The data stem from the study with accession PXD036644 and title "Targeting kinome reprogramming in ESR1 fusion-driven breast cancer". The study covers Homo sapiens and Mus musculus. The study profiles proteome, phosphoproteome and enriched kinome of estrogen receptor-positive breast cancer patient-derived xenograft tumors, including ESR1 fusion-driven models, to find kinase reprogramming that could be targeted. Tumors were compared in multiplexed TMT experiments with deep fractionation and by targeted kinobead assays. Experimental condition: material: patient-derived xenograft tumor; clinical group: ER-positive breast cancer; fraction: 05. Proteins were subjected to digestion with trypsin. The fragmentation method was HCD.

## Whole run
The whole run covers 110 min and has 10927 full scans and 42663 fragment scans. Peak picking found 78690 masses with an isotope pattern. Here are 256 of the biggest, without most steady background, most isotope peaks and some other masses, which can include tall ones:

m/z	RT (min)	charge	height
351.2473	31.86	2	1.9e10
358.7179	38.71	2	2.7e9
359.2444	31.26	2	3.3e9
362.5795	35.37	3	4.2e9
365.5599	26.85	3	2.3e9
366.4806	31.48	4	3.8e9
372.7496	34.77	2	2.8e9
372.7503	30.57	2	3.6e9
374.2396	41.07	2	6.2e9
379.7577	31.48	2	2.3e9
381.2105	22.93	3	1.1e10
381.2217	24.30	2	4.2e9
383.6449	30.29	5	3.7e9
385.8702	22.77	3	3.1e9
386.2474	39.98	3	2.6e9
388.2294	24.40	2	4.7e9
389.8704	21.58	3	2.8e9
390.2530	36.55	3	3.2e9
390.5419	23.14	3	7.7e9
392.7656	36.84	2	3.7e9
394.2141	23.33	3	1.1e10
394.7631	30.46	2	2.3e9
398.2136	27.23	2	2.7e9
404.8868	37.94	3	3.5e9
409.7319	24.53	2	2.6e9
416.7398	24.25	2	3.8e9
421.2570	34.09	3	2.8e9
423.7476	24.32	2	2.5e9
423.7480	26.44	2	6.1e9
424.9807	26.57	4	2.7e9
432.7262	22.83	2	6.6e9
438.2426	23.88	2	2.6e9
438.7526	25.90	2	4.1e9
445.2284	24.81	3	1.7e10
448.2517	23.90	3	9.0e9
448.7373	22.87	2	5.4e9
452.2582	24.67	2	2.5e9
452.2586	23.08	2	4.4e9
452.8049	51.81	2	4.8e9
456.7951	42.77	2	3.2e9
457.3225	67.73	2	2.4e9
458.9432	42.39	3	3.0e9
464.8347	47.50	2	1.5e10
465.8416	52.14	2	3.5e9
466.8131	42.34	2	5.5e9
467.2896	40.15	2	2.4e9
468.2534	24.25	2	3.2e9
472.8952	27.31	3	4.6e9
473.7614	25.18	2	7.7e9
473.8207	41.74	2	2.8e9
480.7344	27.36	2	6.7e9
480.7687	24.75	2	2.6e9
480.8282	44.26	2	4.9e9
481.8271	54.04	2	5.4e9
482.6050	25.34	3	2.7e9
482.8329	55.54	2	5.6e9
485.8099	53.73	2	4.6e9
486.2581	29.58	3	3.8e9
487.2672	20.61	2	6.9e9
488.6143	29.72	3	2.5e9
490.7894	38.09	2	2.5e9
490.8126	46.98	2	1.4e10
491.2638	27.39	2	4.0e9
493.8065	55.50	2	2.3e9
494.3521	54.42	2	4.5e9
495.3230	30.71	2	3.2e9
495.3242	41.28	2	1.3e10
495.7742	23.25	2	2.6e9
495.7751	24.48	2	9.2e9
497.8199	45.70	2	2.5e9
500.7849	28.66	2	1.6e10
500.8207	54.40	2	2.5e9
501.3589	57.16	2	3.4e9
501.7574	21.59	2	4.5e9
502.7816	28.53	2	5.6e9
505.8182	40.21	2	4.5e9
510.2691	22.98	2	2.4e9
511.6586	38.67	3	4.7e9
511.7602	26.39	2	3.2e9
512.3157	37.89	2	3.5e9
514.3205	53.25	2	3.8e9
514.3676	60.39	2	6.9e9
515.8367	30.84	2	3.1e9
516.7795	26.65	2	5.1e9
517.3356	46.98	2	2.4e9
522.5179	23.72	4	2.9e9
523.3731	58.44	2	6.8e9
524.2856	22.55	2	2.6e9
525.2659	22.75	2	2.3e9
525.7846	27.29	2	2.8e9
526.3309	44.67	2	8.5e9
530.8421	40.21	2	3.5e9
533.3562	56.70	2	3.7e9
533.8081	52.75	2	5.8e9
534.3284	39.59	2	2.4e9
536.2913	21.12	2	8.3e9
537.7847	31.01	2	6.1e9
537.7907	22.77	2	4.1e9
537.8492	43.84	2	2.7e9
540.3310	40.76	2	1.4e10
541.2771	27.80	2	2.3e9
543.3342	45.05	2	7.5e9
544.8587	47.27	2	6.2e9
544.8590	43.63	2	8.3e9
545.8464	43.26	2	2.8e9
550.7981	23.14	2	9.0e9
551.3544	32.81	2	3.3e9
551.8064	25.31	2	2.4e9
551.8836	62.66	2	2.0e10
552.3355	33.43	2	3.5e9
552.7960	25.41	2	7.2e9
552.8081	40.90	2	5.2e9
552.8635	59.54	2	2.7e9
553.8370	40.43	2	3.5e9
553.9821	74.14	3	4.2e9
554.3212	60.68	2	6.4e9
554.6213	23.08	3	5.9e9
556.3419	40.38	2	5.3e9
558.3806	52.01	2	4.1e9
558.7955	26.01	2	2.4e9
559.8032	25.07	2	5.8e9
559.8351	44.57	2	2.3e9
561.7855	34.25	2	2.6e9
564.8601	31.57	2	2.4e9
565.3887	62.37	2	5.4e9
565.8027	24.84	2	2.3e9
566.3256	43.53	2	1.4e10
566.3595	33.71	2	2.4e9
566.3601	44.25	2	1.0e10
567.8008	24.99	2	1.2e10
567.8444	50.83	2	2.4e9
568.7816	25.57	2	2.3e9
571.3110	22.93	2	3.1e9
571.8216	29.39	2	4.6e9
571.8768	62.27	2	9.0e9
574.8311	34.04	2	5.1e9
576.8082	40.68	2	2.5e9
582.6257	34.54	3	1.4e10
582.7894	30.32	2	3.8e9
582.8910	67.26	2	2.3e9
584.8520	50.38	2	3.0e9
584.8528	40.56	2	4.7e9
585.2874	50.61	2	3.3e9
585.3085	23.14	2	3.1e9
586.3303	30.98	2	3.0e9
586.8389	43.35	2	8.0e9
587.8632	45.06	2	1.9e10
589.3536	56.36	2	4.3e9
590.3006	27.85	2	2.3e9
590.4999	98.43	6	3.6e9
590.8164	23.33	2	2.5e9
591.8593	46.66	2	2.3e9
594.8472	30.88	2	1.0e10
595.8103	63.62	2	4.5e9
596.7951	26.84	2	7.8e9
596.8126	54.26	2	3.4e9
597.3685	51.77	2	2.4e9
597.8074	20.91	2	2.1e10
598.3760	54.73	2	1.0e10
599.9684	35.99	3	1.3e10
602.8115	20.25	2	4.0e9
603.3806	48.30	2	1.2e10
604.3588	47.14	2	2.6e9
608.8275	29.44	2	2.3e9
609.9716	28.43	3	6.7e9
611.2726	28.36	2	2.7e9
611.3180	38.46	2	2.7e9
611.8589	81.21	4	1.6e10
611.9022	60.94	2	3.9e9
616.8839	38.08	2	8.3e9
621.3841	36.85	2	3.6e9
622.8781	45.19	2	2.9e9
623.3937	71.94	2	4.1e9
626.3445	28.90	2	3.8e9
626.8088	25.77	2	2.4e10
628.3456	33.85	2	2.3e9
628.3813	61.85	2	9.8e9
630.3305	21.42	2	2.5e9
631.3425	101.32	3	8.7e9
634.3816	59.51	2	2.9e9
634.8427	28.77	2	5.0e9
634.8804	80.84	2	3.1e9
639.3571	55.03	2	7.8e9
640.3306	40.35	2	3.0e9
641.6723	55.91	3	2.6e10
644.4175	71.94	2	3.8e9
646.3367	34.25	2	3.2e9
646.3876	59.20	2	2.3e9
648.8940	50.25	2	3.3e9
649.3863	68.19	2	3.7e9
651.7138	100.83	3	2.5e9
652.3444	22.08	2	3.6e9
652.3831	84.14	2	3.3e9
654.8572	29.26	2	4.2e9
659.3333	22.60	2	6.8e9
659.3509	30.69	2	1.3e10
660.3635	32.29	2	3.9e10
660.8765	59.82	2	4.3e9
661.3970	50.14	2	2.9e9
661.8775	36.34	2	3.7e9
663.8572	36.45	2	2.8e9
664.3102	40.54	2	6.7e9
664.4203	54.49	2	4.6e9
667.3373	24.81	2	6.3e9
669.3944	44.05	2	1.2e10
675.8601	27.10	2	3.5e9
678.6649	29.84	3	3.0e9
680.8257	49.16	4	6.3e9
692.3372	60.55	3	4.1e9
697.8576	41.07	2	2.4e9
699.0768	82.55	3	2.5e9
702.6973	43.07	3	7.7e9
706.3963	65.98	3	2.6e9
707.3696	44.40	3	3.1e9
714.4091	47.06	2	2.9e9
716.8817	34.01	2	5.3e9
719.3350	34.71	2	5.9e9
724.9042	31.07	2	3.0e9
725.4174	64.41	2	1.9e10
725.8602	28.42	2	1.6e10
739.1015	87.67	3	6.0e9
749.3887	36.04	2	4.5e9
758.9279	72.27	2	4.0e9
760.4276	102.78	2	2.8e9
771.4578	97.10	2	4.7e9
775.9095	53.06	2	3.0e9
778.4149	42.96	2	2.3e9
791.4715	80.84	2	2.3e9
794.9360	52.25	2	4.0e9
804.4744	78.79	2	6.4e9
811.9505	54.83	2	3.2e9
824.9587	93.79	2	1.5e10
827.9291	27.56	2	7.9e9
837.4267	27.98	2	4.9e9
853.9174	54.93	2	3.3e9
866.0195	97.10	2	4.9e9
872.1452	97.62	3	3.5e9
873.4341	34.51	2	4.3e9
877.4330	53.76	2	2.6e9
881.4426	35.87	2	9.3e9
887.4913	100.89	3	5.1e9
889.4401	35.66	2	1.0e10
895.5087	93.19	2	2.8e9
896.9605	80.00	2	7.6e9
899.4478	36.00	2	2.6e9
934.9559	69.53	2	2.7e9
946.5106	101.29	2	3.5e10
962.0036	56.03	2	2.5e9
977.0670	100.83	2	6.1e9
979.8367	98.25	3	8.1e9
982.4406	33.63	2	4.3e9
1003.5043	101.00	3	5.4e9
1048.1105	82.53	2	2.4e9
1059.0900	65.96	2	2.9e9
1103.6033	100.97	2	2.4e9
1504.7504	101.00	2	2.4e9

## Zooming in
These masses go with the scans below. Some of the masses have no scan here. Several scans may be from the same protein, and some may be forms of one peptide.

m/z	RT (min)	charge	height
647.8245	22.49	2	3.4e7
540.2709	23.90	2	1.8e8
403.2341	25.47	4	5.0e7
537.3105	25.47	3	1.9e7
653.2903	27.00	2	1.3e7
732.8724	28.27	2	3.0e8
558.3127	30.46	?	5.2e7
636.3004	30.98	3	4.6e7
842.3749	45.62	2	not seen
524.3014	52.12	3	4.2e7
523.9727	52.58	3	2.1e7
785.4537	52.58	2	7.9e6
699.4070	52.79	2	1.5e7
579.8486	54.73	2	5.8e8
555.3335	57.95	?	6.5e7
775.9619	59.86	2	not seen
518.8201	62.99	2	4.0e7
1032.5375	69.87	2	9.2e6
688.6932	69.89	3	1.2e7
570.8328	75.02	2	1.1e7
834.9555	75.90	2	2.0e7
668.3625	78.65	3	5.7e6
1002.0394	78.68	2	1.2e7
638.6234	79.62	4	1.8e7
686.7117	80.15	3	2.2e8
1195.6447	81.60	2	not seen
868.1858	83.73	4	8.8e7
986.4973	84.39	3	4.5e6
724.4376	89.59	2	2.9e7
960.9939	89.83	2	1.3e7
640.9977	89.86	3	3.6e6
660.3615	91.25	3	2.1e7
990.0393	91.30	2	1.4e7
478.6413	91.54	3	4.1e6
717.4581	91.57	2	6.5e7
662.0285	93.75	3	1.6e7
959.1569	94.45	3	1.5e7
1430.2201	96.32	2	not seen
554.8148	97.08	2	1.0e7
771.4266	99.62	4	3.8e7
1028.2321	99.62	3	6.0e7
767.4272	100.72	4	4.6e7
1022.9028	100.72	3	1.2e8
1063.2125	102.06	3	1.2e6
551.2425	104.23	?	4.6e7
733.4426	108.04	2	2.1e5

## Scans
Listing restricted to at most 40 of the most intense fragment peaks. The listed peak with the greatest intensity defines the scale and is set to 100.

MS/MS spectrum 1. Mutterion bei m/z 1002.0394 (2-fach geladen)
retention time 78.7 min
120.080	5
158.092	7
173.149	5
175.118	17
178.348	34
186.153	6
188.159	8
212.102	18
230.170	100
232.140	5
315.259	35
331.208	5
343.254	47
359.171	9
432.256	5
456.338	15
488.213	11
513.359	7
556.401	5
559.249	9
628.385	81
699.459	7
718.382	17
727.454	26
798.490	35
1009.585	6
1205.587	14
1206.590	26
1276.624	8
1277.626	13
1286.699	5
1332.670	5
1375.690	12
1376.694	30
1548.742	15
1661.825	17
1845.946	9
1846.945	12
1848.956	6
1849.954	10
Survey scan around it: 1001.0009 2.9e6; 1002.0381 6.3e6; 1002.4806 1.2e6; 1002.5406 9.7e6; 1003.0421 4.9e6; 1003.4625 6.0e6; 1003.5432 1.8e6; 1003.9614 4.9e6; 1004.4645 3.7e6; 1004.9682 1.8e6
Labelled peaks:
ion	m/z
y1	175.118
y2	232.140
y3	331.208
y4	432.256
y7	718.382
y11	1205.587
y12	1276.624
y13	1375.690
b1	343.254
b2	456.338
b3	513.359
b4	628.385
b5	727.454
b6	798.490
b8	1009.585
y1-NH3	158.092
a1	315.259
a5	699.459
int. PN	212.102
int. PNF	359.171
int. PNFE	488.213
int. PNFEA	559.249
immonium F	120.080
tag ion	230.170
Assignment: [TMT6plex]-LLGDVAPNFEANTTVGR (prob. 0.99)

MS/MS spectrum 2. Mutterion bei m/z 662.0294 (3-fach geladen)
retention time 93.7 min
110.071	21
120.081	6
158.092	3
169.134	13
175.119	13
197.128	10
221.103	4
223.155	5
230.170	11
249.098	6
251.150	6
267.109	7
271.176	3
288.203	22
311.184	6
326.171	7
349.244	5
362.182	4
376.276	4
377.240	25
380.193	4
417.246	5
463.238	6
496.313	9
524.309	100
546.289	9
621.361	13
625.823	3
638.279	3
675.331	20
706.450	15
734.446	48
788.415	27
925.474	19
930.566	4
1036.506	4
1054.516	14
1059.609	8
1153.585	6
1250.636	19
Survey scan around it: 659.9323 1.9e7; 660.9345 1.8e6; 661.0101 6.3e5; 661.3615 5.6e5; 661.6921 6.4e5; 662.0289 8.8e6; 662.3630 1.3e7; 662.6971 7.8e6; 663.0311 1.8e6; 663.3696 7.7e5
Labelled peaks:
ion	m/z
y1	175.119
y2	288.203
y3	417.246
y4	546.289
y5	675.331
y6	788.415
y7	925.474
y7++	463.238
y8	1054.516
y9	1153.585
y10	1250.636
y10++	625.823
b1	377.240
b2	524.309
b3	621.361
b4	734.446
b6	930.566
b7	1059.609
y1-NH3	158.092
y2-NH3	271.176
y8-H2O	1036.506
a1	349.244
a2	496.313
a4	706.450
int. PV-CO	169.134
int. PV	197.128
int. HL-CO	223.155
int. EH-H2O	249.098
int. HL	251.150
int. EH	267.109
int. PVE	326.171
int. EHL-H2O	362.182
int. EHL	380.193
immonium H	110.071
immonium F	120.081
tag ion	230.170
Assignment: [TMT6plex]-FFPIPVEHLEEEIR (prob. 0.99)

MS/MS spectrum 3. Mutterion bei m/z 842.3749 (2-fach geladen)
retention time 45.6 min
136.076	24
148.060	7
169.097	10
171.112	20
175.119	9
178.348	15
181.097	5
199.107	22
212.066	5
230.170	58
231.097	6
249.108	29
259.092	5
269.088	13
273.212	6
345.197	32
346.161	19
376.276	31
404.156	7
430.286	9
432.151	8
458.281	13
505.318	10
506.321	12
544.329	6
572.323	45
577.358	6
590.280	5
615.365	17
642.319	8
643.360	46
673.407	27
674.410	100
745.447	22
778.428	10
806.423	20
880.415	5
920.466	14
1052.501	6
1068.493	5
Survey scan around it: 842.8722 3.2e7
Labelled peaks:
ion	m/z
y1	148.060
y2	249.108
y3	346.161
b1	345.197
b2	458.281
b3	572.323
b4	643.360
b5	806.423
b6	920.466
y2-H2O	231.097
a2	430.286
a3	544.329
a4	615.365
a5	778.428
immonium Y	136.076
tag ion	230.170
Assignment: [TMT6plex]-DINAYNC[Carbamidomethyl]EEPTE (prob. 0.99)

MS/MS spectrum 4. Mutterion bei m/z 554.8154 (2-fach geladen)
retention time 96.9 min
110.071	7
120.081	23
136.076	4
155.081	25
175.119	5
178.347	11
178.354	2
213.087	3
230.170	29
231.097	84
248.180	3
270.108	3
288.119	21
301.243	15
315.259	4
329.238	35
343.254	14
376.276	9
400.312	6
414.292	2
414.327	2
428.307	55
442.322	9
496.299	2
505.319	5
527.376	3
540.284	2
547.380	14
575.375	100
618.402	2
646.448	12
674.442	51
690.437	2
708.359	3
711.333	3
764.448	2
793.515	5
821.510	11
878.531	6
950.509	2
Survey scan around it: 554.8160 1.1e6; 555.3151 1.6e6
Labelled peaks:
ion	m/z
y2	231.097
y3	288.119
b1	329.238
b2	428.307
b3	575.375
b4	674.442
b5	821.510
b6	878.531
y2-H2O	213.087
y3-H2O	270.108
a1	301.243
a2	400.312
a3	547.380
a4	646.448
a5	793.515
int. GP	155.081
immonium F	120.081
tag ion	230.170
Assignment: [TMT6plex]-VVFVFGPD (prob. 0.99)

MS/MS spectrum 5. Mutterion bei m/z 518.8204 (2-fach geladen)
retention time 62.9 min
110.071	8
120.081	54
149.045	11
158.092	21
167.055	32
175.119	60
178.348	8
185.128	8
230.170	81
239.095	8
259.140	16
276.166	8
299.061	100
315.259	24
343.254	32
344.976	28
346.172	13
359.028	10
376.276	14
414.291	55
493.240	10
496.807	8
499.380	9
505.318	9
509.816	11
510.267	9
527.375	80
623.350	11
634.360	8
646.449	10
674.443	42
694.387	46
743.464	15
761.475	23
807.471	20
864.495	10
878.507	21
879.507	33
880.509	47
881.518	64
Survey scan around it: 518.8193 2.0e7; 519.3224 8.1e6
Labelled peaks:
ion	m/z
y1	175.119
y2	276.166
y4	510.267
y5	623.350
y6	694.387
b1	343.254
b2	414.291
b3	527.375
b4	674.443
b5	761.475
y1-NH3	158.092
y2-NH3	259.140
y3-NH3	346.172
y4-NH3	493.240
b5-H2O	743.464
a1	315.259
a3	499.380
a4	646.449
precursor-H2O++	509.816
int. AL	185.128
immonium F	120.081
tag ion	230.170
Assignment: [TMT6plex]-IALFSTR (prob. 0.99)

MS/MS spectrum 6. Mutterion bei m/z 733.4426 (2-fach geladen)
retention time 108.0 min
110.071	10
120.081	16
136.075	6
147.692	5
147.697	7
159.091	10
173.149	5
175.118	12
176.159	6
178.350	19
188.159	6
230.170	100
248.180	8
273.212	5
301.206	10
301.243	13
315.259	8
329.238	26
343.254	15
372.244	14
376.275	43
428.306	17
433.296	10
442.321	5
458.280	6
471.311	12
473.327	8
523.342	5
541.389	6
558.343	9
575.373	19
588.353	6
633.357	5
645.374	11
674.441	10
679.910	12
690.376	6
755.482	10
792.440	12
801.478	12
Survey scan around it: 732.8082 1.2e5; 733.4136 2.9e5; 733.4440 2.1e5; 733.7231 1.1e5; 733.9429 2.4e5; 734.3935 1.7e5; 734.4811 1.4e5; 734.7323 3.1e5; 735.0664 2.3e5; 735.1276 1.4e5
Against scan 4, the neutral mass is about 357.25 Da heavier. Recurring here: that scan's b1, b2, b3 and b4. Moved by the same mass: scan 4's y2 to 588.353 (y3 here), y3 to 645.374 (y4 here).
Labelled peaks:
ion	m/z
y1	376.275
y3	588.353
y4	645.374
y5	792.440
b1	329.238
b2	428.306
b3	575.373
b4	674.441
a1	301.243
immonium F	120.081
tag ion	230.170
Assignment: [TMT6plex]-VVFVFGPDK[TMT6plex] (prob. 0.99)

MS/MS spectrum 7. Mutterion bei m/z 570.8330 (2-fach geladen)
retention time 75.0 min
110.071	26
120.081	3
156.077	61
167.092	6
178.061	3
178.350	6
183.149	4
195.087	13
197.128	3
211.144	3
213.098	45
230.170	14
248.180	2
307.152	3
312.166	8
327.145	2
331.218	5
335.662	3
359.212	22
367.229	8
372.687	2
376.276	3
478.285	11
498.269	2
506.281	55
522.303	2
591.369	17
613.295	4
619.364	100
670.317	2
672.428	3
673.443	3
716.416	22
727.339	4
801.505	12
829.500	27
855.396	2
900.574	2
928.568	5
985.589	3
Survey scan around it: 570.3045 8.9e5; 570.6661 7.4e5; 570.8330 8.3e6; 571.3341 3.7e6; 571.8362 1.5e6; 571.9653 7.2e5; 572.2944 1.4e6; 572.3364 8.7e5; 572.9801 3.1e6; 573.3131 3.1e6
Labelled peaks:
ion	m/z
y1	156.077
y2	213.098
y3	312.166
y5	522.303
b1	359.212
b2	506.281
b3	619.364
b4	716.416
b5	829.500
b6	928.568
b7	985.589
y2-H2O	195.087
a1	331.218
a2	478.285
a3	591.369
a5	801.505
a6	900.574
int. LP-CO	183.149
int. LP	211.144
immonium H	110.071
immonium F	120.081
tag ion	230.170
Assignment: [TMT6plex]-EFLPIVGH (prob. 0.99)

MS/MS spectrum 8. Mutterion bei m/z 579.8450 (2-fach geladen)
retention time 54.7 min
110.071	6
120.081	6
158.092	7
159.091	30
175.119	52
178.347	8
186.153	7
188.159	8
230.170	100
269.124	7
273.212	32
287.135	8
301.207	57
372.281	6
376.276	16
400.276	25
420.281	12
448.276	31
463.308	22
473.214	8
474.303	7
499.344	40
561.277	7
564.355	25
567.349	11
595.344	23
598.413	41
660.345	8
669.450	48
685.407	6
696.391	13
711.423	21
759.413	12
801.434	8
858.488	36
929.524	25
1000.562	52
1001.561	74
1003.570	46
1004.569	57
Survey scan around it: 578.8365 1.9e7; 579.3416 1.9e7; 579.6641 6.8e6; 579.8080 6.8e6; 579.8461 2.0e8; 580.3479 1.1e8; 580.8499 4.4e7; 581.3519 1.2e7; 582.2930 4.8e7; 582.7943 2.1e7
Labelled peaks:
ion	m/z
y1	175.119
y4	561.277
y5	660.345
y6	759.413
y7	858.488
b1	301.207
b2	400.276
b3	499.344
b4	598.413
b5	669.450
y1-NH3	158.092
y2-NH3	287.135
y3-NH3	473.214
a1	273.212
a2	372.281
immonium W	159.091
tag ion	230.170
Assignment: [TMT6plex]-AVVVAWER (prob. 0.99)

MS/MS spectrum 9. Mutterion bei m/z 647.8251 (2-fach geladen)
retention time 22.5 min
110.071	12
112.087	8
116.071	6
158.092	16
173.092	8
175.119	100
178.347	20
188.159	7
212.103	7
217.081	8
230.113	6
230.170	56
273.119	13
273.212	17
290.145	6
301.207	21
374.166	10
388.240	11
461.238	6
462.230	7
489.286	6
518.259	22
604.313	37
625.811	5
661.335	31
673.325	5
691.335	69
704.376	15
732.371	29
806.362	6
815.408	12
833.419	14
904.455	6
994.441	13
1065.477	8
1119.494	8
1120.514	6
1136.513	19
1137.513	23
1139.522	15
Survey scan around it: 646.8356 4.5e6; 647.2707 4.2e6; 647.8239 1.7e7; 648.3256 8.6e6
Labelled peaks:
ion	m/z
y1	175.119
y2	290.145
y4	462.230
y7	691.335
y8	806.362
y10	994.441
b1	301.207
b2	388.240
b3	489.286
b4	604.313
b5	661.335
b6	732.371
b7	833.419
b8	904.455
y1-NH3	158.092
y2-NH3	273.119
y3-NH3	374.166
y7-H2O	673.325
b7-H2O	815.408
a1	273.212
a6	704.376
int. AT	173.092
int. GAT-H2O	212.103
int. TD	217.081
int. GAT	230.113
immonium R-NH3	112.087
tag ion	230.170
Assignment: [TMT6plex]-ASTDGATATDR (prob. 0.99)

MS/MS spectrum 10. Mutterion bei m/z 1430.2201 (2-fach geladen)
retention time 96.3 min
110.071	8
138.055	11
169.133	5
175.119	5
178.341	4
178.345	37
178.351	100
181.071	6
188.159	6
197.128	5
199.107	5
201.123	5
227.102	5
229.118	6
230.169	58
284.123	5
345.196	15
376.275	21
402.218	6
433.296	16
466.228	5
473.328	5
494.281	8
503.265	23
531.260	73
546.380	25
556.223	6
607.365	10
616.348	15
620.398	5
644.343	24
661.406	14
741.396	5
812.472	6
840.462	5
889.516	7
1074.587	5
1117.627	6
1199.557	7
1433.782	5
Labelled peaks:
ion	m/z
y1	376.275
y2	433.296
y3	546.380
y4	661.406
y6	889.516
y8	1117.627
b1	345.196
b2	402.218
b3	531.260
b4	644.343
b5	741.396
b6	840.462
b9	1199.557
a3	503.265
a4	616.348
a6	812.472
int. PV-CO	169.133
int. PV	197.128
int. LS	201.123
int. VE	229.118
int. PVEDD	556.223
tag ion	230.169
Assignment: [TMT6plex]-DGELPVEDDIDLSDVELDDLGK[TMT6plex] (prob. 0.99)

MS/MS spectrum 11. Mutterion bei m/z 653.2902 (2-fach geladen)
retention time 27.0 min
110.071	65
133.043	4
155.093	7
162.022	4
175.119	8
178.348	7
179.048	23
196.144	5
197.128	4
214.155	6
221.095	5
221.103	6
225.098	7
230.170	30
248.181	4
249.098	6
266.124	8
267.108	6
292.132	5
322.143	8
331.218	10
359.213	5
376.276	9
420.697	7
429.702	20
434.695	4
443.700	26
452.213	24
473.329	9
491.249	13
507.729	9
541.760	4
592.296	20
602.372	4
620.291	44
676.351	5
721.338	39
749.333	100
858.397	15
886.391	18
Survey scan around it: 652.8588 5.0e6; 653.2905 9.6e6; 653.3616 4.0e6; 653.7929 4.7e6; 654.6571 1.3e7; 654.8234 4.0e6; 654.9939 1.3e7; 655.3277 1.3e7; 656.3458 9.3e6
Labelled peaks:
ion	m/z
y1	179.048
y2	292.132
b1	331.218
b2	491.249
b3	620.291
b4	749.333
b5	886.391
b5++	443.700
b6++	507.729
b5-H2O++	434.695
a3	592.296
a4	721.338
a5	858.397
int. EH-H2O	249.098
int. HQ	266.124
int. EH	267.108
immonium H	110.071
immonium C(cam)	133.043
tag ion	230.170
Assignment: [TMT6plex]-TC[Carbamidomethyl]EEHQLC[Carbamidomethyl] (prob. 0.99)

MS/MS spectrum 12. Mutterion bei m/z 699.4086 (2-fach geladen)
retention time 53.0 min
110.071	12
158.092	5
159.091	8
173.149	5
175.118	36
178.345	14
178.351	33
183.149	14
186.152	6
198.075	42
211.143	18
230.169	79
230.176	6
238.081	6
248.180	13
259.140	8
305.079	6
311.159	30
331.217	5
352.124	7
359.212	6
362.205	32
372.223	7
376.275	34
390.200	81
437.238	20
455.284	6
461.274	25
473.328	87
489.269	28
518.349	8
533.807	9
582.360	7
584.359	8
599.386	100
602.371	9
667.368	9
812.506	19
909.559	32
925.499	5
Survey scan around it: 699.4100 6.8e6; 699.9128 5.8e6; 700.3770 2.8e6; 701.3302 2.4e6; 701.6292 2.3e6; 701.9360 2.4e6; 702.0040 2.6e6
Labelled peaks:
ion	m/z
y1	376.275
y2	473.328
y3	602.371
y5	812.506
y6	909.559
y6++	455.284
b1	390.200
b2	489.269
b6	925.499
y3-H2O	584.359
a1	362.205
a2	461.274
int. PL-CO	183.149
int. PL	211.143
int. PPLE	437.238
tag ion	230.169
Assignment: [TMT6plex]-C[Carbamidomethyl]VPPLEPK[TMT6plex] (prob. 0.90)

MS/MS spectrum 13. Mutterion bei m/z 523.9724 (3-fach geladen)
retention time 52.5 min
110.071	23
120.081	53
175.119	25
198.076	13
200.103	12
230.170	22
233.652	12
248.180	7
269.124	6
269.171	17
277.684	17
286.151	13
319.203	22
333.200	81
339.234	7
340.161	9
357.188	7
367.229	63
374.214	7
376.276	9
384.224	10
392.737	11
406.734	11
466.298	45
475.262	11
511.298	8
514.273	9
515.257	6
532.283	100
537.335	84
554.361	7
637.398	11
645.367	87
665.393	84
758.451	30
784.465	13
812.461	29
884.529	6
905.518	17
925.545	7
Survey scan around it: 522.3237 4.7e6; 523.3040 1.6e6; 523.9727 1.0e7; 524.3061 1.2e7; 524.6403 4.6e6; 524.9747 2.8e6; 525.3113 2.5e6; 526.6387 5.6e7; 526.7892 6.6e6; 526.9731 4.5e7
Labelled peaks:
ion	m/z
y1	175.119
y3	374.214
y4	475.262
y5	532.283
y6	645.367
y7	758.451
y8	905.518
b1	367.229
b2	466.298
b2++	233.652
b3	537.335
b3++	269.171
b4	665.393
b4++	333.200
b5	812.461
b5++	406.734
b6	925.545
y2-NH3	286.151
y3-NH3	357.188
y5-H2O	514.273
y5-NH3	515.257
a1	339.234
a4	637.398
a5	784.465
int. AQ	200.103
immonium H	110.071
immonium F	120.081
tag ion	230.170
Assignment: [TMT6plex]-HVAQFLIGTAQR (prob. 0.99)

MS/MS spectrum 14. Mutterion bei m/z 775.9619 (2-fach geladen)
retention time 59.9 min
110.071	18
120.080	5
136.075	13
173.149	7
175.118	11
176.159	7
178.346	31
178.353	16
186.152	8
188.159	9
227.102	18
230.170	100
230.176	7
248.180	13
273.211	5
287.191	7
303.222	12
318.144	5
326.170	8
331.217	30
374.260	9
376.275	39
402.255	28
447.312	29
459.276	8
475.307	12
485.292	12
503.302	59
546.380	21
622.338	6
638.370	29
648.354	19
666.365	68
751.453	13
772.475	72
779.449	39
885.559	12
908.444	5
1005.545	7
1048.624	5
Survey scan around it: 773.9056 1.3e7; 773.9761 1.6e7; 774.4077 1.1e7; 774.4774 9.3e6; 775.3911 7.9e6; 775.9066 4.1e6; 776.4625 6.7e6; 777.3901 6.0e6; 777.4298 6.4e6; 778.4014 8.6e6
Labelled peaks:
ion	m/z
y1	376.275
y2	447.312
y3	546.380
y5	772.475
y6	885.559
y7	1048.624
b1	331.217
b2	402.255
b3	503.302
b4	666.365
b5	779.449
b7	1005.545
b3-H2O	485.292
b4-H2O	648.354
a1	303.222
a2	374.260
a3	475.307
a4	638.370
a5	751.453
int. PE	227.102
int. PEV	326.170
immonium Y	136.075
tag ion	230.170
Assignment: [TMT6plex]-TATYLPEVAK[TMT6plex] (prob. 0.99)

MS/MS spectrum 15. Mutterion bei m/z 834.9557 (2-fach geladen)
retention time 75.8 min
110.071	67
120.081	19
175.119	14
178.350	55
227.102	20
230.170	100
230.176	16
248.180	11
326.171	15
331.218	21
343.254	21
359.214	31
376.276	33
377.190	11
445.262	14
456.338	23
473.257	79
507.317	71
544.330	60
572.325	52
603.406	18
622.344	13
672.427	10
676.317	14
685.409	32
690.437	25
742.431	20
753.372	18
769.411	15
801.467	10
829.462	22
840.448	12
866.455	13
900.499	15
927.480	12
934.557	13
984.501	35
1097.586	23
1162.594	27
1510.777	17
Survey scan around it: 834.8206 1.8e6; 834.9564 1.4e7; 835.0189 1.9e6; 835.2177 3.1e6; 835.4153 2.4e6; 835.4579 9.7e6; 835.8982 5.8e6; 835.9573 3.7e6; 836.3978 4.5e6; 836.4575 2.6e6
Labelled peaks:
ion	m/z
y1	376.276
y2	507.317
y3	622.344
y4	769.411
y5	840.448
y6	927.480
y7	984.501
y8	1097.586
b1	359.214
b2	473.257
b3	572.325
b4	685.409
b5	742.431
b6	829.462
b7	900.499
b9	1162.594
a1	331.218
a2	445.262
a3	544.330
a6	801.467
immonium F	120.081
tag ion	230.170
Assignment: [TMT6plex]-ENVLGSAFDMK[TMT6plex] (prob. 0.99)

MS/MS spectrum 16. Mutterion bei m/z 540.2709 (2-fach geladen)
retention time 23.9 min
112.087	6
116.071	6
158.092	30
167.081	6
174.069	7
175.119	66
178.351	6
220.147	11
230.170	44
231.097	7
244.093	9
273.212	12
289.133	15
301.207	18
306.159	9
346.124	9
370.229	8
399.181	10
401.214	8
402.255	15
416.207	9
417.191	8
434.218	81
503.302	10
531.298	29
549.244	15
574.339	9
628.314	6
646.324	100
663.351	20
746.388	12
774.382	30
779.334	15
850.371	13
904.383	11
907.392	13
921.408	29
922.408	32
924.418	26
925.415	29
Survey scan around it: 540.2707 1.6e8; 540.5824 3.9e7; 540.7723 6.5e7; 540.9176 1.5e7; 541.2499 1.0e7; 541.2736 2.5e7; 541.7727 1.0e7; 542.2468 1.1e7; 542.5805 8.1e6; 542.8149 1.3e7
Labelled peaks:
ion	m/z
y1	175.119
y2	306.159
y3	434.218
y4	549.244
y6	779.334
b1	301.207
b2	402.255
b3	531.298
b4	646.324
b5	774.382
y1-NH3	158.092
y2-NH3	289.133
y3-H2O	416.207
y3-NH3	417.191
b4-H2O	628.314
a1	273.212
a3	503.302
a5	746.388
int. TE	231.097
int. DQ	244.093
int. TED	346.124
immonium R-NH3	112.087
tag ion	230.170
Assignment: [TMT6plex]-ATEDQMR (prob. 0.99)

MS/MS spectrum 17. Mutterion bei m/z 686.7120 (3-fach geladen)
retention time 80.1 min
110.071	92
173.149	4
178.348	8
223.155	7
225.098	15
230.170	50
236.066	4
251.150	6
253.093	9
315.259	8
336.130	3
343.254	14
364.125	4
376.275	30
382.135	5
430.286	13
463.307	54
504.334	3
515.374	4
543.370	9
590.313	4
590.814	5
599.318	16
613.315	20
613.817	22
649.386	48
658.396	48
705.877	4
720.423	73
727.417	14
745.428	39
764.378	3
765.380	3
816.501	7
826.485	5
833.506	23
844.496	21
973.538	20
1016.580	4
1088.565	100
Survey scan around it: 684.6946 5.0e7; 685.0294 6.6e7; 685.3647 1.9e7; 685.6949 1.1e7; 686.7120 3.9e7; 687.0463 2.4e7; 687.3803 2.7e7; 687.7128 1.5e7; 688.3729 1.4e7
Labelled peaks:
ion	m/z
y1	376.275
y2	463.307
y3	649.386
y4	720.423
y5	833.506
b1	343.254
b2	430.286
b3	543.370
b4	658.396
b5	745.428
b6	844.496
b7	973.538
b8	1088.565
b9++	613.315
y2-H2O++	223.155
b5-H2O	727.417
b6-H2O	826.485
a1	315.259
a3	515.374
a6	816.501
int. DH-CO	225.098
int. HL	251.150
int. DH	253.093
int. EDH-H2O	364.125
int. EDH	382.135
immonium H	110.071
tag ion	230.170
b9++ M+1	613.817
Assignment: [TMT6plex]-LSIDSVEDHLAWSK[TMT6plex] (prob. 0.99)

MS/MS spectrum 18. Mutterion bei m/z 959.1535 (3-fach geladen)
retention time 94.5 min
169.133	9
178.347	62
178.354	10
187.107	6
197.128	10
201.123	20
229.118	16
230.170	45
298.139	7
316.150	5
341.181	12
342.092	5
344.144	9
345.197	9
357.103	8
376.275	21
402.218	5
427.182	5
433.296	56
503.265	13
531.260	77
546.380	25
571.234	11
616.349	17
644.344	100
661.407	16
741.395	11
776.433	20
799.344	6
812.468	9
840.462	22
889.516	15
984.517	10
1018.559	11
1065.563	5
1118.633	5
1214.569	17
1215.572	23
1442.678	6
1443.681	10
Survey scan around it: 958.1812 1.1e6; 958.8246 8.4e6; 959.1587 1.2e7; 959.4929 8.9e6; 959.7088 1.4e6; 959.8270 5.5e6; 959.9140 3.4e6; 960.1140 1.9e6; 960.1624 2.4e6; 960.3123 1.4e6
Labelled peaks: no assignments
Assignment: no peptide assigned

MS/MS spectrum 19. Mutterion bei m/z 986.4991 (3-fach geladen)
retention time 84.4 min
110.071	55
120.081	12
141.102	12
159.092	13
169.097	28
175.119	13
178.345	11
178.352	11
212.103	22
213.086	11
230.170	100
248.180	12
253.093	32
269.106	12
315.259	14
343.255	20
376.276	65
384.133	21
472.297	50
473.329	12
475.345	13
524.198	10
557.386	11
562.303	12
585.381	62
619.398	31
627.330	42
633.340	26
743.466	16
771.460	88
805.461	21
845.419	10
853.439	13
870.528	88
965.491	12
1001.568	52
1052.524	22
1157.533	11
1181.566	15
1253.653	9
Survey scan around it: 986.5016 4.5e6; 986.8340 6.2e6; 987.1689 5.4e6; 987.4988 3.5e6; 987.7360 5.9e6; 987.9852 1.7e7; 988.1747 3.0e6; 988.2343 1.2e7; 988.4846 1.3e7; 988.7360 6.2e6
Labelled peaks:
ion	m/z
y1	376.276
y2	475.345
y4	619.398
y6	805.461
y7	965.491
y8	1052.524
y9	1181.566
b1	343.255
b2	472.297
b3	585.381
b4	771.460
b5	870.528
b6	1001.568
b8	1253.653
b8++	627.330
a1	315.259
a3	557.386
a4	743.466
int. PN	212.103
int. HD	253.093
int. MH	269.106
int. MHD	384.133
immonium H	110.071
immonium W	159.092
tag ion	230.170
Assignment: [TMT6plex]-IEIWVMHDVGGPNVESC[Carbamidomethyl]GEGSVK[TMT6plex] (prob. 0.99)

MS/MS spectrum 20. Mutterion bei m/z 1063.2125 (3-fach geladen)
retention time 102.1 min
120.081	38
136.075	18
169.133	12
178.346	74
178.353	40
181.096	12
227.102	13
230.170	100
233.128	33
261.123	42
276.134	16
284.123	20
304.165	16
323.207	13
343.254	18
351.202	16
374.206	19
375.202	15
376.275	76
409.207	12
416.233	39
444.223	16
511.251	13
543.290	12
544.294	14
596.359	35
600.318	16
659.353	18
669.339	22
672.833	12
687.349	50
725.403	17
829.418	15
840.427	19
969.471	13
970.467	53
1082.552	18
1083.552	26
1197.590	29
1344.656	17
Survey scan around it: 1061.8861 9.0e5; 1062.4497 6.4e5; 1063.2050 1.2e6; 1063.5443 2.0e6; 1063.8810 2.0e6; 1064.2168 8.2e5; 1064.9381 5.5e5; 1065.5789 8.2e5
Labelled peaks:
ion	m/z
y1	376.275
y3	596.359
y4	725.403
y5	840.427
y6	969.471
y7	1082.552
b2	416.233
b4	600.318
b5	687.349
b8	970.467
b9	1083.552
b10	1197.590
b11	1344.656
b5-H2O	669.339
a5	659.353
int. EP	227.102
int. PY-CO	233.128
int. PY	261.123
int. FQ	276.134
int. PGE	284.123
int. PYL	374.206
int. LNF	375.202
int. PGELN	511.251
immonium F	120.081
immonium Y	136.075
tag ion	230.170
Assignment: [TMT6plex]-GEPSSPGELNFPYLFQLLEDEGYK[TMT6plex] (prob. 0.99)

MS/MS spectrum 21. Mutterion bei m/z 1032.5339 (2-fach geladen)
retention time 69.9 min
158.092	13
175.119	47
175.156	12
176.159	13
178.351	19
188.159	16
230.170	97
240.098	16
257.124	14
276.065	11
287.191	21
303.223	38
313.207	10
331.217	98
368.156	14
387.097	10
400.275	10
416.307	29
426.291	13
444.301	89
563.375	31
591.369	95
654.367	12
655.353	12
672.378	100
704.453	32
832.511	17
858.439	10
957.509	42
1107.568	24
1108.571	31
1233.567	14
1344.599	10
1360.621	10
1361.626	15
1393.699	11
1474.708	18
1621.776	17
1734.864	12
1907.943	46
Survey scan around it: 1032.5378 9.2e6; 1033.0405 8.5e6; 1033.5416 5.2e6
Labelled peaks:
ion	m/z
y1	175.119
y5	672.378
y7	858.439
y8	957.509
y11	1360.621
b1	331.217
b2	444.301
b3	591.369
b4	704.453
b5	832.511
b7	1107.568
y1-NH3	158.092
y5-NH3	655.353
b2-H2O	426.291
a1	303.223
a2	416.307
a3	563.375
int. QQ	257.124
int. C[Carbamidomethyl]D	276.065
tag ion	230.170
b7 M+1	1108.571
y11 M+1	1361.626
Assignment: [TMT6plex]-TLFIQC[Carbamidomethyl]DVADQQQLR (prob. 0.99)

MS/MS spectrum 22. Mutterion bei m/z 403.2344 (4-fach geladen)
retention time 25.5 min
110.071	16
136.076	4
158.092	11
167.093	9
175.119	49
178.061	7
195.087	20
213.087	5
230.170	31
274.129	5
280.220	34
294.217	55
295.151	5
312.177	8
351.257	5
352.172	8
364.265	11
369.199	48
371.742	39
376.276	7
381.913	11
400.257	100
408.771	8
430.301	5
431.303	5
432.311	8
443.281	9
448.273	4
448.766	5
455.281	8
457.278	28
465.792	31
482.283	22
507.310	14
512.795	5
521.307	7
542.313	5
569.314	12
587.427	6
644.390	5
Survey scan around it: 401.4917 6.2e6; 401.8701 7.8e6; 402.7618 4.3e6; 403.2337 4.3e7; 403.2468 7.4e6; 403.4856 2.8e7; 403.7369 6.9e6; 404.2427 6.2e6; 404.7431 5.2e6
Labelled peaks:
ion	m/z
y1	175.119
y2	312.177
y3	369.199
y4	482.283
y5	569.314
b1	587.427
b1++	294.217
b3++	400.257
b4++	457.278
b5++	521.307
y1-NH3	158.092
y2-NH3	295.151
y3-NH3	352.172
b4-H2O++	448.273
b4-NH3++	448.766
b5-NH3++	512.795
int. GH-CO	167.093
int. GH	195.087
int. PD	213.087
immonium H	110.071
tag ion	230.170
Assignment: [TMT6plex]-K[TMT6plex]PDNQSLGHR (prob. 0.99)

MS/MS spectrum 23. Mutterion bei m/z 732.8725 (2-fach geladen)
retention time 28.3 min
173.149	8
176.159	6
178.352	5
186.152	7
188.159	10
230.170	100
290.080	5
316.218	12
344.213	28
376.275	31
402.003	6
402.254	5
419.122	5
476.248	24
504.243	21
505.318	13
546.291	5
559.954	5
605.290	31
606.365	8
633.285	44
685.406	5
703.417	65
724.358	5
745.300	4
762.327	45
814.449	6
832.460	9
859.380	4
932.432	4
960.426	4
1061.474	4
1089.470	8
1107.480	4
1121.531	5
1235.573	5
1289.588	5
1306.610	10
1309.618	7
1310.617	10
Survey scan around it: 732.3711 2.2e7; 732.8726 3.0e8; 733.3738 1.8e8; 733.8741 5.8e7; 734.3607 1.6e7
Labelled peaks:
ion	m/z
y1	376.275
y2	505.318
y3	606.365
y4	703.417
y5	832.460
y7	1121.531
b1	344.213
b2	504.243
b3	633.285
b4	762.327
b5	859.380
b6	960.426
b7	1089.470
y4-H2O	685.406
y5-H2O	814.449
b4-NH3	745.300
a1	316.218
a2	476.248
a3	605.290
a6	932.432
a7	1061.474
precursor-NH3++	724.358
int. C[Carbamidomethyl]E	290.080
int. C[Carbamidomethyl]EE	419.122
tag ion	230.170
Assignment: [TMT6plex]-NC[Carbamidomethyl]EEPTEK[TMT6plex] (prob. 0.99)

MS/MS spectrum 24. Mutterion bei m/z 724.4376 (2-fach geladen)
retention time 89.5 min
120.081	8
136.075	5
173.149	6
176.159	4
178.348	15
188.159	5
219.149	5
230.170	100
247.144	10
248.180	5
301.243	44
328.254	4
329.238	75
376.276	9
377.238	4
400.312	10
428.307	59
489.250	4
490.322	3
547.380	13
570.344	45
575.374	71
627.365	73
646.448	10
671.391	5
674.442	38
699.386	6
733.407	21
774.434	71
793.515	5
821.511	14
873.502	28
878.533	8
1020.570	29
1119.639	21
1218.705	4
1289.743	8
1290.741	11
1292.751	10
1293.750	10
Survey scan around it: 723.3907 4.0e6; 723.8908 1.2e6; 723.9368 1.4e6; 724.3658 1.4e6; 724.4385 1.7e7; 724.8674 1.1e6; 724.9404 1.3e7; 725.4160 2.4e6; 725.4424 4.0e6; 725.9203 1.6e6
Compared with scan 6, this peptide measures about 18.01 Da lighter. Recurring here: scan 6's b1, b2, b3, b4 and y1. Moved by the same mass: that scan's y3 to 570.344, y4 to 627.365, y5 to 774.434.
Labelled peaks:
ion	m/z
y1	376.276
y3	570.344
y4	627.365
y5	774.434
y6	873.502
y7	1020.570
y8	1119.639
b1	329.238
b2	428.307
b3	575.374
b4	674.442
b5	821.511
b6	878.533
a1	301.243
a2	400.312
a3	547.380
a4	646.448
a5	793.515
int. VF-CO	219.149
int. VF	247.144
immonium F	120.081
tag ion	230.170
Assignment: [TMT6plex]-VVFVFGPD[Dehydrated]K[TMT6plex] (prob. 0.90)

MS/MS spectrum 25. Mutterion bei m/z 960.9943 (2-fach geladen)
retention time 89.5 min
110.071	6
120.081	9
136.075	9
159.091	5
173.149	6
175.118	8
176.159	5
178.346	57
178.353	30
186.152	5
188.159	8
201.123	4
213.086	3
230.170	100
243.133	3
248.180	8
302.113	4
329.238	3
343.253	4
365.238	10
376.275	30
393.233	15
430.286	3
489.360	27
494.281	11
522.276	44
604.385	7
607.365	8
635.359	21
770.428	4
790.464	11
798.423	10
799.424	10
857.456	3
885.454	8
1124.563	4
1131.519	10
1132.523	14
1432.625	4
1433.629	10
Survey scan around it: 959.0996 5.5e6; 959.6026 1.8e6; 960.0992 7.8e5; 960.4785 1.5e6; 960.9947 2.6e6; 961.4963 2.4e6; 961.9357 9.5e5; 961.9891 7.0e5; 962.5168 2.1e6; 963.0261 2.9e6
Labelled peaks:
ion	m/z
y1	376.275
y2	489.360
y3	604.385
y4	790.464
b1	393.233
b2	522.276
b3	635.359
b4	798.423
b5	885.454
b7	1131.519
b9	1432.625
a1	365.238
a2	494.281
a3	607.365
a4	770.428
a5	857.456
int. EL	243.133
int. DW	302.113
immonium Y	136.075
immonium W	159.091
tag ion	230.170
b4 M+1	799.424
b7 M+1	1132.523
Assignment: [TMT6plex]-YELYSMDWDLK[TMT6plex] (prob. 0.99)

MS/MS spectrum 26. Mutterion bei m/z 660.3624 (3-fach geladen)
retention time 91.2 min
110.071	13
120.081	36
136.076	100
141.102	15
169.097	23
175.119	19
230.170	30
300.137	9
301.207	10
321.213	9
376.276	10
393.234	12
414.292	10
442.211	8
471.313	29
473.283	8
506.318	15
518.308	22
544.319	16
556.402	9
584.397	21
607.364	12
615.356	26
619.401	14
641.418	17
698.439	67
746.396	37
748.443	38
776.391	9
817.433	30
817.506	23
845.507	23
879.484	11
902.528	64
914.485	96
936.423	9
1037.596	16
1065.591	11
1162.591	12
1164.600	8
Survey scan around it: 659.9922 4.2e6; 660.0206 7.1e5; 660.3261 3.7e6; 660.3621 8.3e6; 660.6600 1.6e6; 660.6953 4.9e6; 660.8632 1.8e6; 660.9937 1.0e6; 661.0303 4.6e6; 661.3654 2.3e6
Labelled peaks:
ion	m/z
y1	175.119
y4	473.283
y5	544.319
y6	615.356
y7	746.396
y8	817.433
y9	914.485
b1	301.207
b2	414.292
b3	471.313
b4	584.397
b5	641.418
b6	698.439
b7	845.507
b8	902.528
b9	1065.591
a4	556.402
a7	817.506
a9	1037.596
int. PA-CO	141.102
int. PA	169.097
int. PAM	300.137
int. PAMAA	442.211
immonium F	120.081
immonium Y	136.076
tag ion	230.170
Assignment: [TMT6plex]-ALGIGGFGYPAMAAINAR (prob. 0.99)

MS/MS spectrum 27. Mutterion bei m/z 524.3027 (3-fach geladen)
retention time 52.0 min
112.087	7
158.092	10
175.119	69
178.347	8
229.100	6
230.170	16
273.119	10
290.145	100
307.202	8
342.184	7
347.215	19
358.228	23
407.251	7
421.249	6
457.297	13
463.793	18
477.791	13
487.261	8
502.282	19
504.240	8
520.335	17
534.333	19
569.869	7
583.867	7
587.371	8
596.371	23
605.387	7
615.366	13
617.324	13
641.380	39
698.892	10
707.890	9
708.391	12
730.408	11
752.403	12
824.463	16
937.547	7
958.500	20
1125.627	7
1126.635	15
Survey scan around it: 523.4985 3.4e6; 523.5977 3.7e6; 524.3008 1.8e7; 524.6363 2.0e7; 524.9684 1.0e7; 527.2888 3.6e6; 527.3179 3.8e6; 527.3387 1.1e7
Labelled peaks:
ion	m/z
y1	175.119
y2	290.145
y4	504.240
y5	617.324
y6	730.408
y8	958.500
b1	358.228
b2	457.297
b3++	307.202
b5++	421.249
b6++	477.791
b7++	534.333
b8++	583.867
b9++	641.380
b10++	698.892
y1-NH3	158.092
y2-NH3	273.119
b3-NH3	596.371
b4-NH3++	347.215
b5-NH3	824.463
b6-NH3	937.547
int. PM	229.100
int. PML	342.184
immonium R-NH3	112.087
tag ion	230.170
Assignment: [TMT6plex]-QVRPMLLVDDR (prob. 0.99)

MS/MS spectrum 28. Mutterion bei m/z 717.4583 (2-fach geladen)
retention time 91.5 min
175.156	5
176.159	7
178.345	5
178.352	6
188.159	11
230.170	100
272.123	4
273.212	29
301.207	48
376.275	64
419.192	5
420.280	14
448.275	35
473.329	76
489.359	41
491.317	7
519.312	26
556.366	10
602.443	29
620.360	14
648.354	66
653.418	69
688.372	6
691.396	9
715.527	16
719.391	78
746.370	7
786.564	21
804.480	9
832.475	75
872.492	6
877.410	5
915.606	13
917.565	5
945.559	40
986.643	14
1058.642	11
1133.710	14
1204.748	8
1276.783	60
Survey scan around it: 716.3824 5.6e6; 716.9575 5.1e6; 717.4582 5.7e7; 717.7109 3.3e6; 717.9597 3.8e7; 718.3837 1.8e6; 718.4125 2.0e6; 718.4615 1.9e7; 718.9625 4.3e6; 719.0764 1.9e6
Labelled peaks:
ion	m/z
y1	376.275
y2	489.359
y3	602.443
y4	715.527
y5	786.564
y6	915.606
y7	986.643
y8	1133.710
b1	301.207
b2	448.275
b3	519.312
b4	648.354
b5	719.391
b6	832.475
b7	945.559
b8	1058.642
a1	273.212
a2	420.280
a3	491.317
a4	620.360
a5	691.396
a6	804.480
a7	917.565
int. AEA	272.123
int. FAEA	419.192
tag ion	230.170
Assignment: [TMT6plex]-AFAEALLLK[TMT6plex] (prob. 0.99)

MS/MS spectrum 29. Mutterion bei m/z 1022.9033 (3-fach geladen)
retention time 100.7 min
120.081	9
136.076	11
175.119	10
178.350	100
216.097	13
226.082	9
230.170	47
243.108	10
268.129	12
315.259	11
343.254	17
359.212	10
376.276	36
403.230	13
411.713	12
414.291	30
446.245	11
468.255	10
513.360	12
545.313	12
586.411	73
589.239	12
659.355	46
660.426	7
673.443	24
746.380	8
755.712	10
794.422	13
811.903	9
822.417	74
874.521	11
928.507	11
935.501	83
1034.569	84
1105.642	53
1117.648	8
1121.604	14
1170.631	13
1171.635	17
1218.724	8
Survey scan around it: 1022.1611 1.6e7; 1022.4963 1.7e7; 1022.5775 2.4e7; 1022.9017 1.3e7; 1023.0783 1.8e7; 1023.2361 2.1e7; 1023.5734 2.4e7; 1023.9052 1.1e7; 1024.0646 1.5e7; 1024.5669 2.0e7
Labelled peaks:
ion	m/z
y1	376.276
y3	586.411
y4	673.443
y8	1105.642
y9	1218.724
b1	359.212
b2	446.245
b3	545.313
b4	659.355
b5	822.417
b6	935.501
b7	1034.569
b8	1121.604
a5	794.422
int. SQ	216.097
int. QN	243.108
immonium F	120.081
immonium Y	136.076
tag ion	230.170
Assignment: [TMT6plex]-ESVNYLVSQQNMLLIPTSFSPLK[TMT6plex] (prob. 0.99)

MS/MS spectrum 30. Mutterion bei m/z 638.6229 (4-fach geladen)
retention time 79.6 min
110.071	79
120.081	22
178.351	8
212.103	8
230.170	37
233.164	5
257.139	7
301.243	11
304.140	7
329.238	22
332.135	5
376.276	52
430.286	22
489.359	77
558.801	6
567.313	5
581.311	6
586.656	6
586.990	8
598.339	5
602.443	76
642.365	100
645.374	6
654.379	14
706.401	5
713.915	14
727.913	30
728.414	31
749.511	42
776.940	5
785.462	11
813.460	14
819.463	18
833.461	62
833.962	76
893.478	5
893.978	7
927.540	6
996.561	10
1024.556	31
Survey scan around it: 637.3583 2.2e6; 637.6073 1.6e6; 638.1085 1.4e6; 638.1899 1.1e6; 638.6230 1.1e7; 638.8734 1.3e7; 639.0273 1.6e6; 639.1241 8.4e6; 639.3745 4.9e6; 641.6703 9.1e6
Labelled peaks:
ion	m/z
y1	376.276
y2	489.359
y3	602.443
y4	749.511
b1	329.238
b2	430.286
b4	642.365
b7	996.561
b10++	654.379
b11++	727.913
b13++	833.461
b10-H2O++	645.374
b14-NH3++	893.478
a1	301.243
int. PN	212.103
immonium H	110.071
immonium F	120.081
tag ion	230.170
b11++ M+1	728.414
b13++ M+1	833.962
b14-NH3++ M+1	893.978
Assignment: [TMT6plex]-VTPDPTRPLTFPNHFILK[TMT6plex] (prob. 0.99)

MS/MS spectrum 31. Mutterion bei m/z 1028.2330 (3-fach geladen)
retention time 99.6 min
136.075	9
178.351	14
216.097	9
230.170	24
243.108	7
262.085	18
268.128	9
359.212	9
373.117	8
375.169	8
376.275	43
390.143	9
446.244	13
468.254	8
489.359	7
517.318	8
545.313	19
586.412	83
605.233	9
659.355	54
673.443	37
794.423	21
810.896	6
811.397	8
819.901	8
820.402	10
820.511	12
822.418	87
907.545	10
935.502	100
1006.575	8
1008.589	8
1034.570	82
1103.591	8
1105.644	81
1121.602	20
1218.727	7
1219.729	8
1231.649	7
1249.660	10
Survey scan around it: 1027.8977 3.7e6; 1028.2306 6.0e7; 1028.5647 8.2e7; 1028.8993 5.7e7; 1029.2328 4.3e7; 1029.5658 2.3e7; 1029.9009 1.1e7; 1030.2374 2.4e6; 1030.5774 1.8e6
Relative to scan 29, this peptide measures about 15.99 Da heavier. Shared peaks include that scan's b6, b7, b8, y1, y3, y4, y8 and y9.
Labelled peaks:
ion	m/z
y1	376.275
y2	489.359
y3	586.412
y4	673.443
y5	820.511
y6	907.545
y7	1008.589
y8	1105.644
y9	1218.727
b1	359.212
b2	446.244
b3	545.313
b4	659.355
b5	822.418
b6	935.502
b7	1034.570
b8	1121.602
b9	1249.660
b8-H2O	1103.591
b9-H2O	1231.649
a3	517.318
a5	794.423
a7	1006.575
int. SQ	216.097
int. QN	243.108
int. NM[Oxidation]	262.085
int. NM[Oxidation]L	375.169
int. QNM[Oxidation]	390.143
immonium Y	136.075
tag ion	230.170
y9 M+1	1219.729
Assignment: [TMT6plex]-ESVNYLVSQQNM[Oxidation]LLIPTSFSPLK[TMT6plex] (prob. 0.99)

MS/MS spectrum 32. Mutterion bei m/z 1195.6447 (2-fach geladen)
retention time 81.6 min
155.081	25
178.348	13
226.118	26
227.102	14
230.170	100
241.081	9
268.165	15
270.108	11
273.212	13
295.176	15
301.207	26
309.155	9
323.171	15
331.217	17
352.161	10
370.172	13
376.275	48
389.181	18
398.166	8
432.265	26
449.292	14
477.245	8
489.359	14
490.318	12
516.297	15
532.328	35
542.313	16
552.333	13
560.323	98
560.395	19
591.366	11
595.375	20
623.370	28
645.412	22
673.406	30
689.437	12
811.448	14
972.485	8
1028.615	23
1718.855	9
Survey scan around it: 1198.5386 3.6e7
Labelled peaks:
ion	m/z
y1	376.275
y2	490.318
y3	591.366
y5	811.448
b1	331.217
b2	432.265
b3	560.323
b4	673.406
b3-H2O	542.313
a3	532.328
a4	645.412
int. PQY	389.181
tag ion	230.170
Assignment: [TMT6plex]-TTQIPQYLFEEGYTNK[TMT6plex] (prob. 0.90)

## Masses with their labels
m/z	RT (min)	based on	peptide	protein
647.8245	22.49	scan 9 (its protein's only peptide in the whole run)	[TMT6plex]-ASTDGATATDR	Zc3h4 (rests on one peptide)
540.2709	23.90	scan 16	[TMT6plex]-ATEDQMR	VPS16
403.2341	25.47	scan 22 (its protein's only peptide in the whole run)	[TMT6plex]-K[TMT6plex]PDNQSLGHR	PHC3 (rests on one peptide)
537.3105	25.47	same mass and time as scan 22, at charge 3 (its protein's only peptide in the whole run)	[TMT6plex]-K[TMT6plex]PDNQSLGHR	PHC3 (rests on one peptide)
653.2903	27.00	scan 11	[TMT6plex]-TC[Carbamidomethyl]EEHQLC[Carbamidomethyl]	PDIA6
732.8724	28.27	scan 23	[TMT6plex]-NC[Carbamidomethyl]EEPTEK[TMT6plex]	PRDX6
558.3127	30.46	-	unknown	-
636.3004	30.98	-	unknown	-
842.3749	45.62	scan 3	[TMT6plex]-DINAYNC[Carbamidomethyl]EEPTE	PRDX6
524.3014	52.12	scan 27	[TMT6plex]-QVRPMLLVDDR	HDHD2
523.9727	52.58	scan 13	[TMT6plex]-HVAQFLIGTAQR	DHX16
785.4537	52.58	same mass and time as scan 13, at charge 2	[TMT6plex]-HVAQFLIGTAQR	DHX16
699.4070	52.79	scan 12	[TMT6plex]-C[Carbamidomethyl]VPPLEPK[TMT6plex]	AMMECR1L
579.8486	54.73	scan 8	[TMT6plex]-AVVVAWER	VPS16
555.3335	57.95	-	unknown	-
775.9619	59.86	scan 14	[TMT6plex]-TATYLPEVAK[TMT6plex]	AMMECR1L (or a close relative)
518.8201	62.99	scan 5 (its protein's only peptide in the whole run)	[TMT6plex]-IALFSTR	SUV39H2 (rests on one peptide)
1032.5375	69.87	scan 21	[TMT6plex]-TLFIQC[Carbamidomethyl]DVADQQQLR	HPGD
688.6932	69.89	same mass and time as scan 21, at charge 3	[TMT6plex]-TLFIQC[Carbamidomethyl]DVADQQQLR	HPGD
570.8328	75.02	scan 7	[TMT6plex]-EFLPIVGH	HYI
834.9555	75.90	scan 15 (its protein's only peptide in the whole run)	[TMT6plex]-ENVLGSAFDMK[TMT6plex]	Pla2g7 (rests on one peptide)
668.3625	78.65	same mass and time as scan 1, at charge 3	[TMT6plex]-LLGDVAPNFEANTTVGR	PRDX6
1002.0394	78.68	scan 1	[TMT6plex]-LLGDVAPNFEANTTVGR	PRDX6
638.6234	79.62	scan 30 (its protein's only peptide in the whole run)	[TMT6plex]-VTPDPTRPLTFPNHFILK[TMT6plex]	CYP4X1 (rests on one peptide)
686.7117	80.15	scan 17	[TMT6plex]-LSIDSVEDHLAWSK[TMT6plex]	PRDX6
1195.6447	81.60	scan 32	[TMT6plex]-TTQIPQYLFEEGYTNK[TMT6plex]	DHX16
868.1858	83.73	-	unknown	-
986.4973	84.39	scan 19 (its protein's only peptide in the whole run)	[TMT6plex]-IEIWVMHDVGGPNVESC[Carbamidomethyl]GEGSVK[TMT6plex]	Bst1 (rests on one peptide)
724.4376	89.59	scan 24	[TMT6plex]-VVFVFGPD[Dehydrated]K[TMT6plex]	PRDX6
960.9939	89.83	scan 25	[TMT6plex]-YELYSMDWDLK[TMT6plex]	VPS16
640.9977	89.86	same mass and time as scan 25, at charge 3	[TMT6plex]-YELYSMDWDLK[TMT6plex]	VPS16
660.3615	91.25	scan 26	[TMT6plex]-ALGIGGFGYPAMAAINAR	PDIA6
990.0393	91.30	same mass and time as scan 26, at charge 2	[TMT6plex]-ALGIGGFGYPAMAAINAR	PDIA6
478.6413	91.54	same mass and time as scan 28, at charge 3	[TMT6plex]-AFAEALLLK[TMT6plex]	HPGD
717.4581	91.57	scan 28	[TMT6plex]-AFAEALLLK[TMT6plex]	HPGD
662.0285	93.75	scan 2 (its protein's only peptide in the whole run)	[TMT6plex]-FFPIPVEHLEEEIR	Ptpre (rests on one peptide)
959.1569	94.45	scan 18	unknown	-
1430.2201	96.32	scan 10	[TMT6plex]-DGELPVEDDIDLSDVELDDLGK[TMT6plex]	PDIA6
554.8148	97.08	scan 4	[TMT6plex]-VVFVFGPD	PRDX6
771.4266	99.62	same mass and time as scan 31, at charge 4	[TMT6plex]-ESVNYLVSQQNM[Oxidation]LLIPTSFSPLK[TMT6plex]	NIPSNAP3A
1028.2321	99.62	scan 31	[TMT6plex]-ESVNYLVSQQNM[Oxidation]LLIPTSFSPLK[TMT6plex]	NIPSNAP3A
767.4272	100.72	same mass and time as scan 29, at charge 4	[TMT6plex]-ESVNYLVSQQNMLLIPTSFSPLK[TMT6plex]	NIPSNAP3A
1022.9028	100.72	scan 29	[TMT6plex]-ESVNYLVSQQNMLLIPTSFSPLK[TMT6plex]	NIPSNAP3A
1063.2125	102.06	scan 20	[TMT6plex]-GEPSSPGELNFPYLFQLLEDEGYK[TMT6plex]	HYI
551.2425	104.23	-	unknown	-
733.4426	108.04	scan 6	[TMT6plex]-VVFVFGPDK[TMT6plex]	PRDX6

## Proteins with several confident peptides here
- Scans 1, 3, 4, 6, 17, 23 and 24: 6 peptides of Peroxiredoxin-6 (PRDX6, P30041). These scans cover residues 6-22, 71-97 and 133-141 of its 224 residues.
- Scans 7 and 20: 2 peptides of Putative hydroxypyruvate isomerase (HYI, Q5T013). These scans cover residues 203-210 and 220-243 of its 277 residues.
- Scans 8, 16 and 25: 3 peptides of Vacuolar protein sorting-associated protein 16 homolog (VPS16, Q9H269). These scans cover residues 20-30, 280-287 and 669-675 of its 839 residues.
- Scans 10, 11 and 26: 3 peptides of Protein disulfide-isomerase A6 (PDIA6, Q15084). These scans cover residues 290-297, 348-365 and 416-437 of its 440 residues.
- Scans 12 and 14: 2 peptides of AMMECR1-like protein (AMMECR1L, Q6DCA0). These scans cover residues 6-13 and 230-239 of its 310 residues. 1 of the peptides could also come from a close relative.
- Scans 13 and 32: 2 peptides of Pre-mRNA-splicing factor ATP-dependent RNA helicase DHX16 (DHX16, O60231). These scans cover residues 25-36 and 429-444 of its 1041 residues.
- Scans 21 and 28: 2 peptides of 15-hydroxyprostaglandin dehydrogenase [NAD(+)] (HPGD, P15428). These scans cover residues 20-28 and 58-72 of its 266 residues.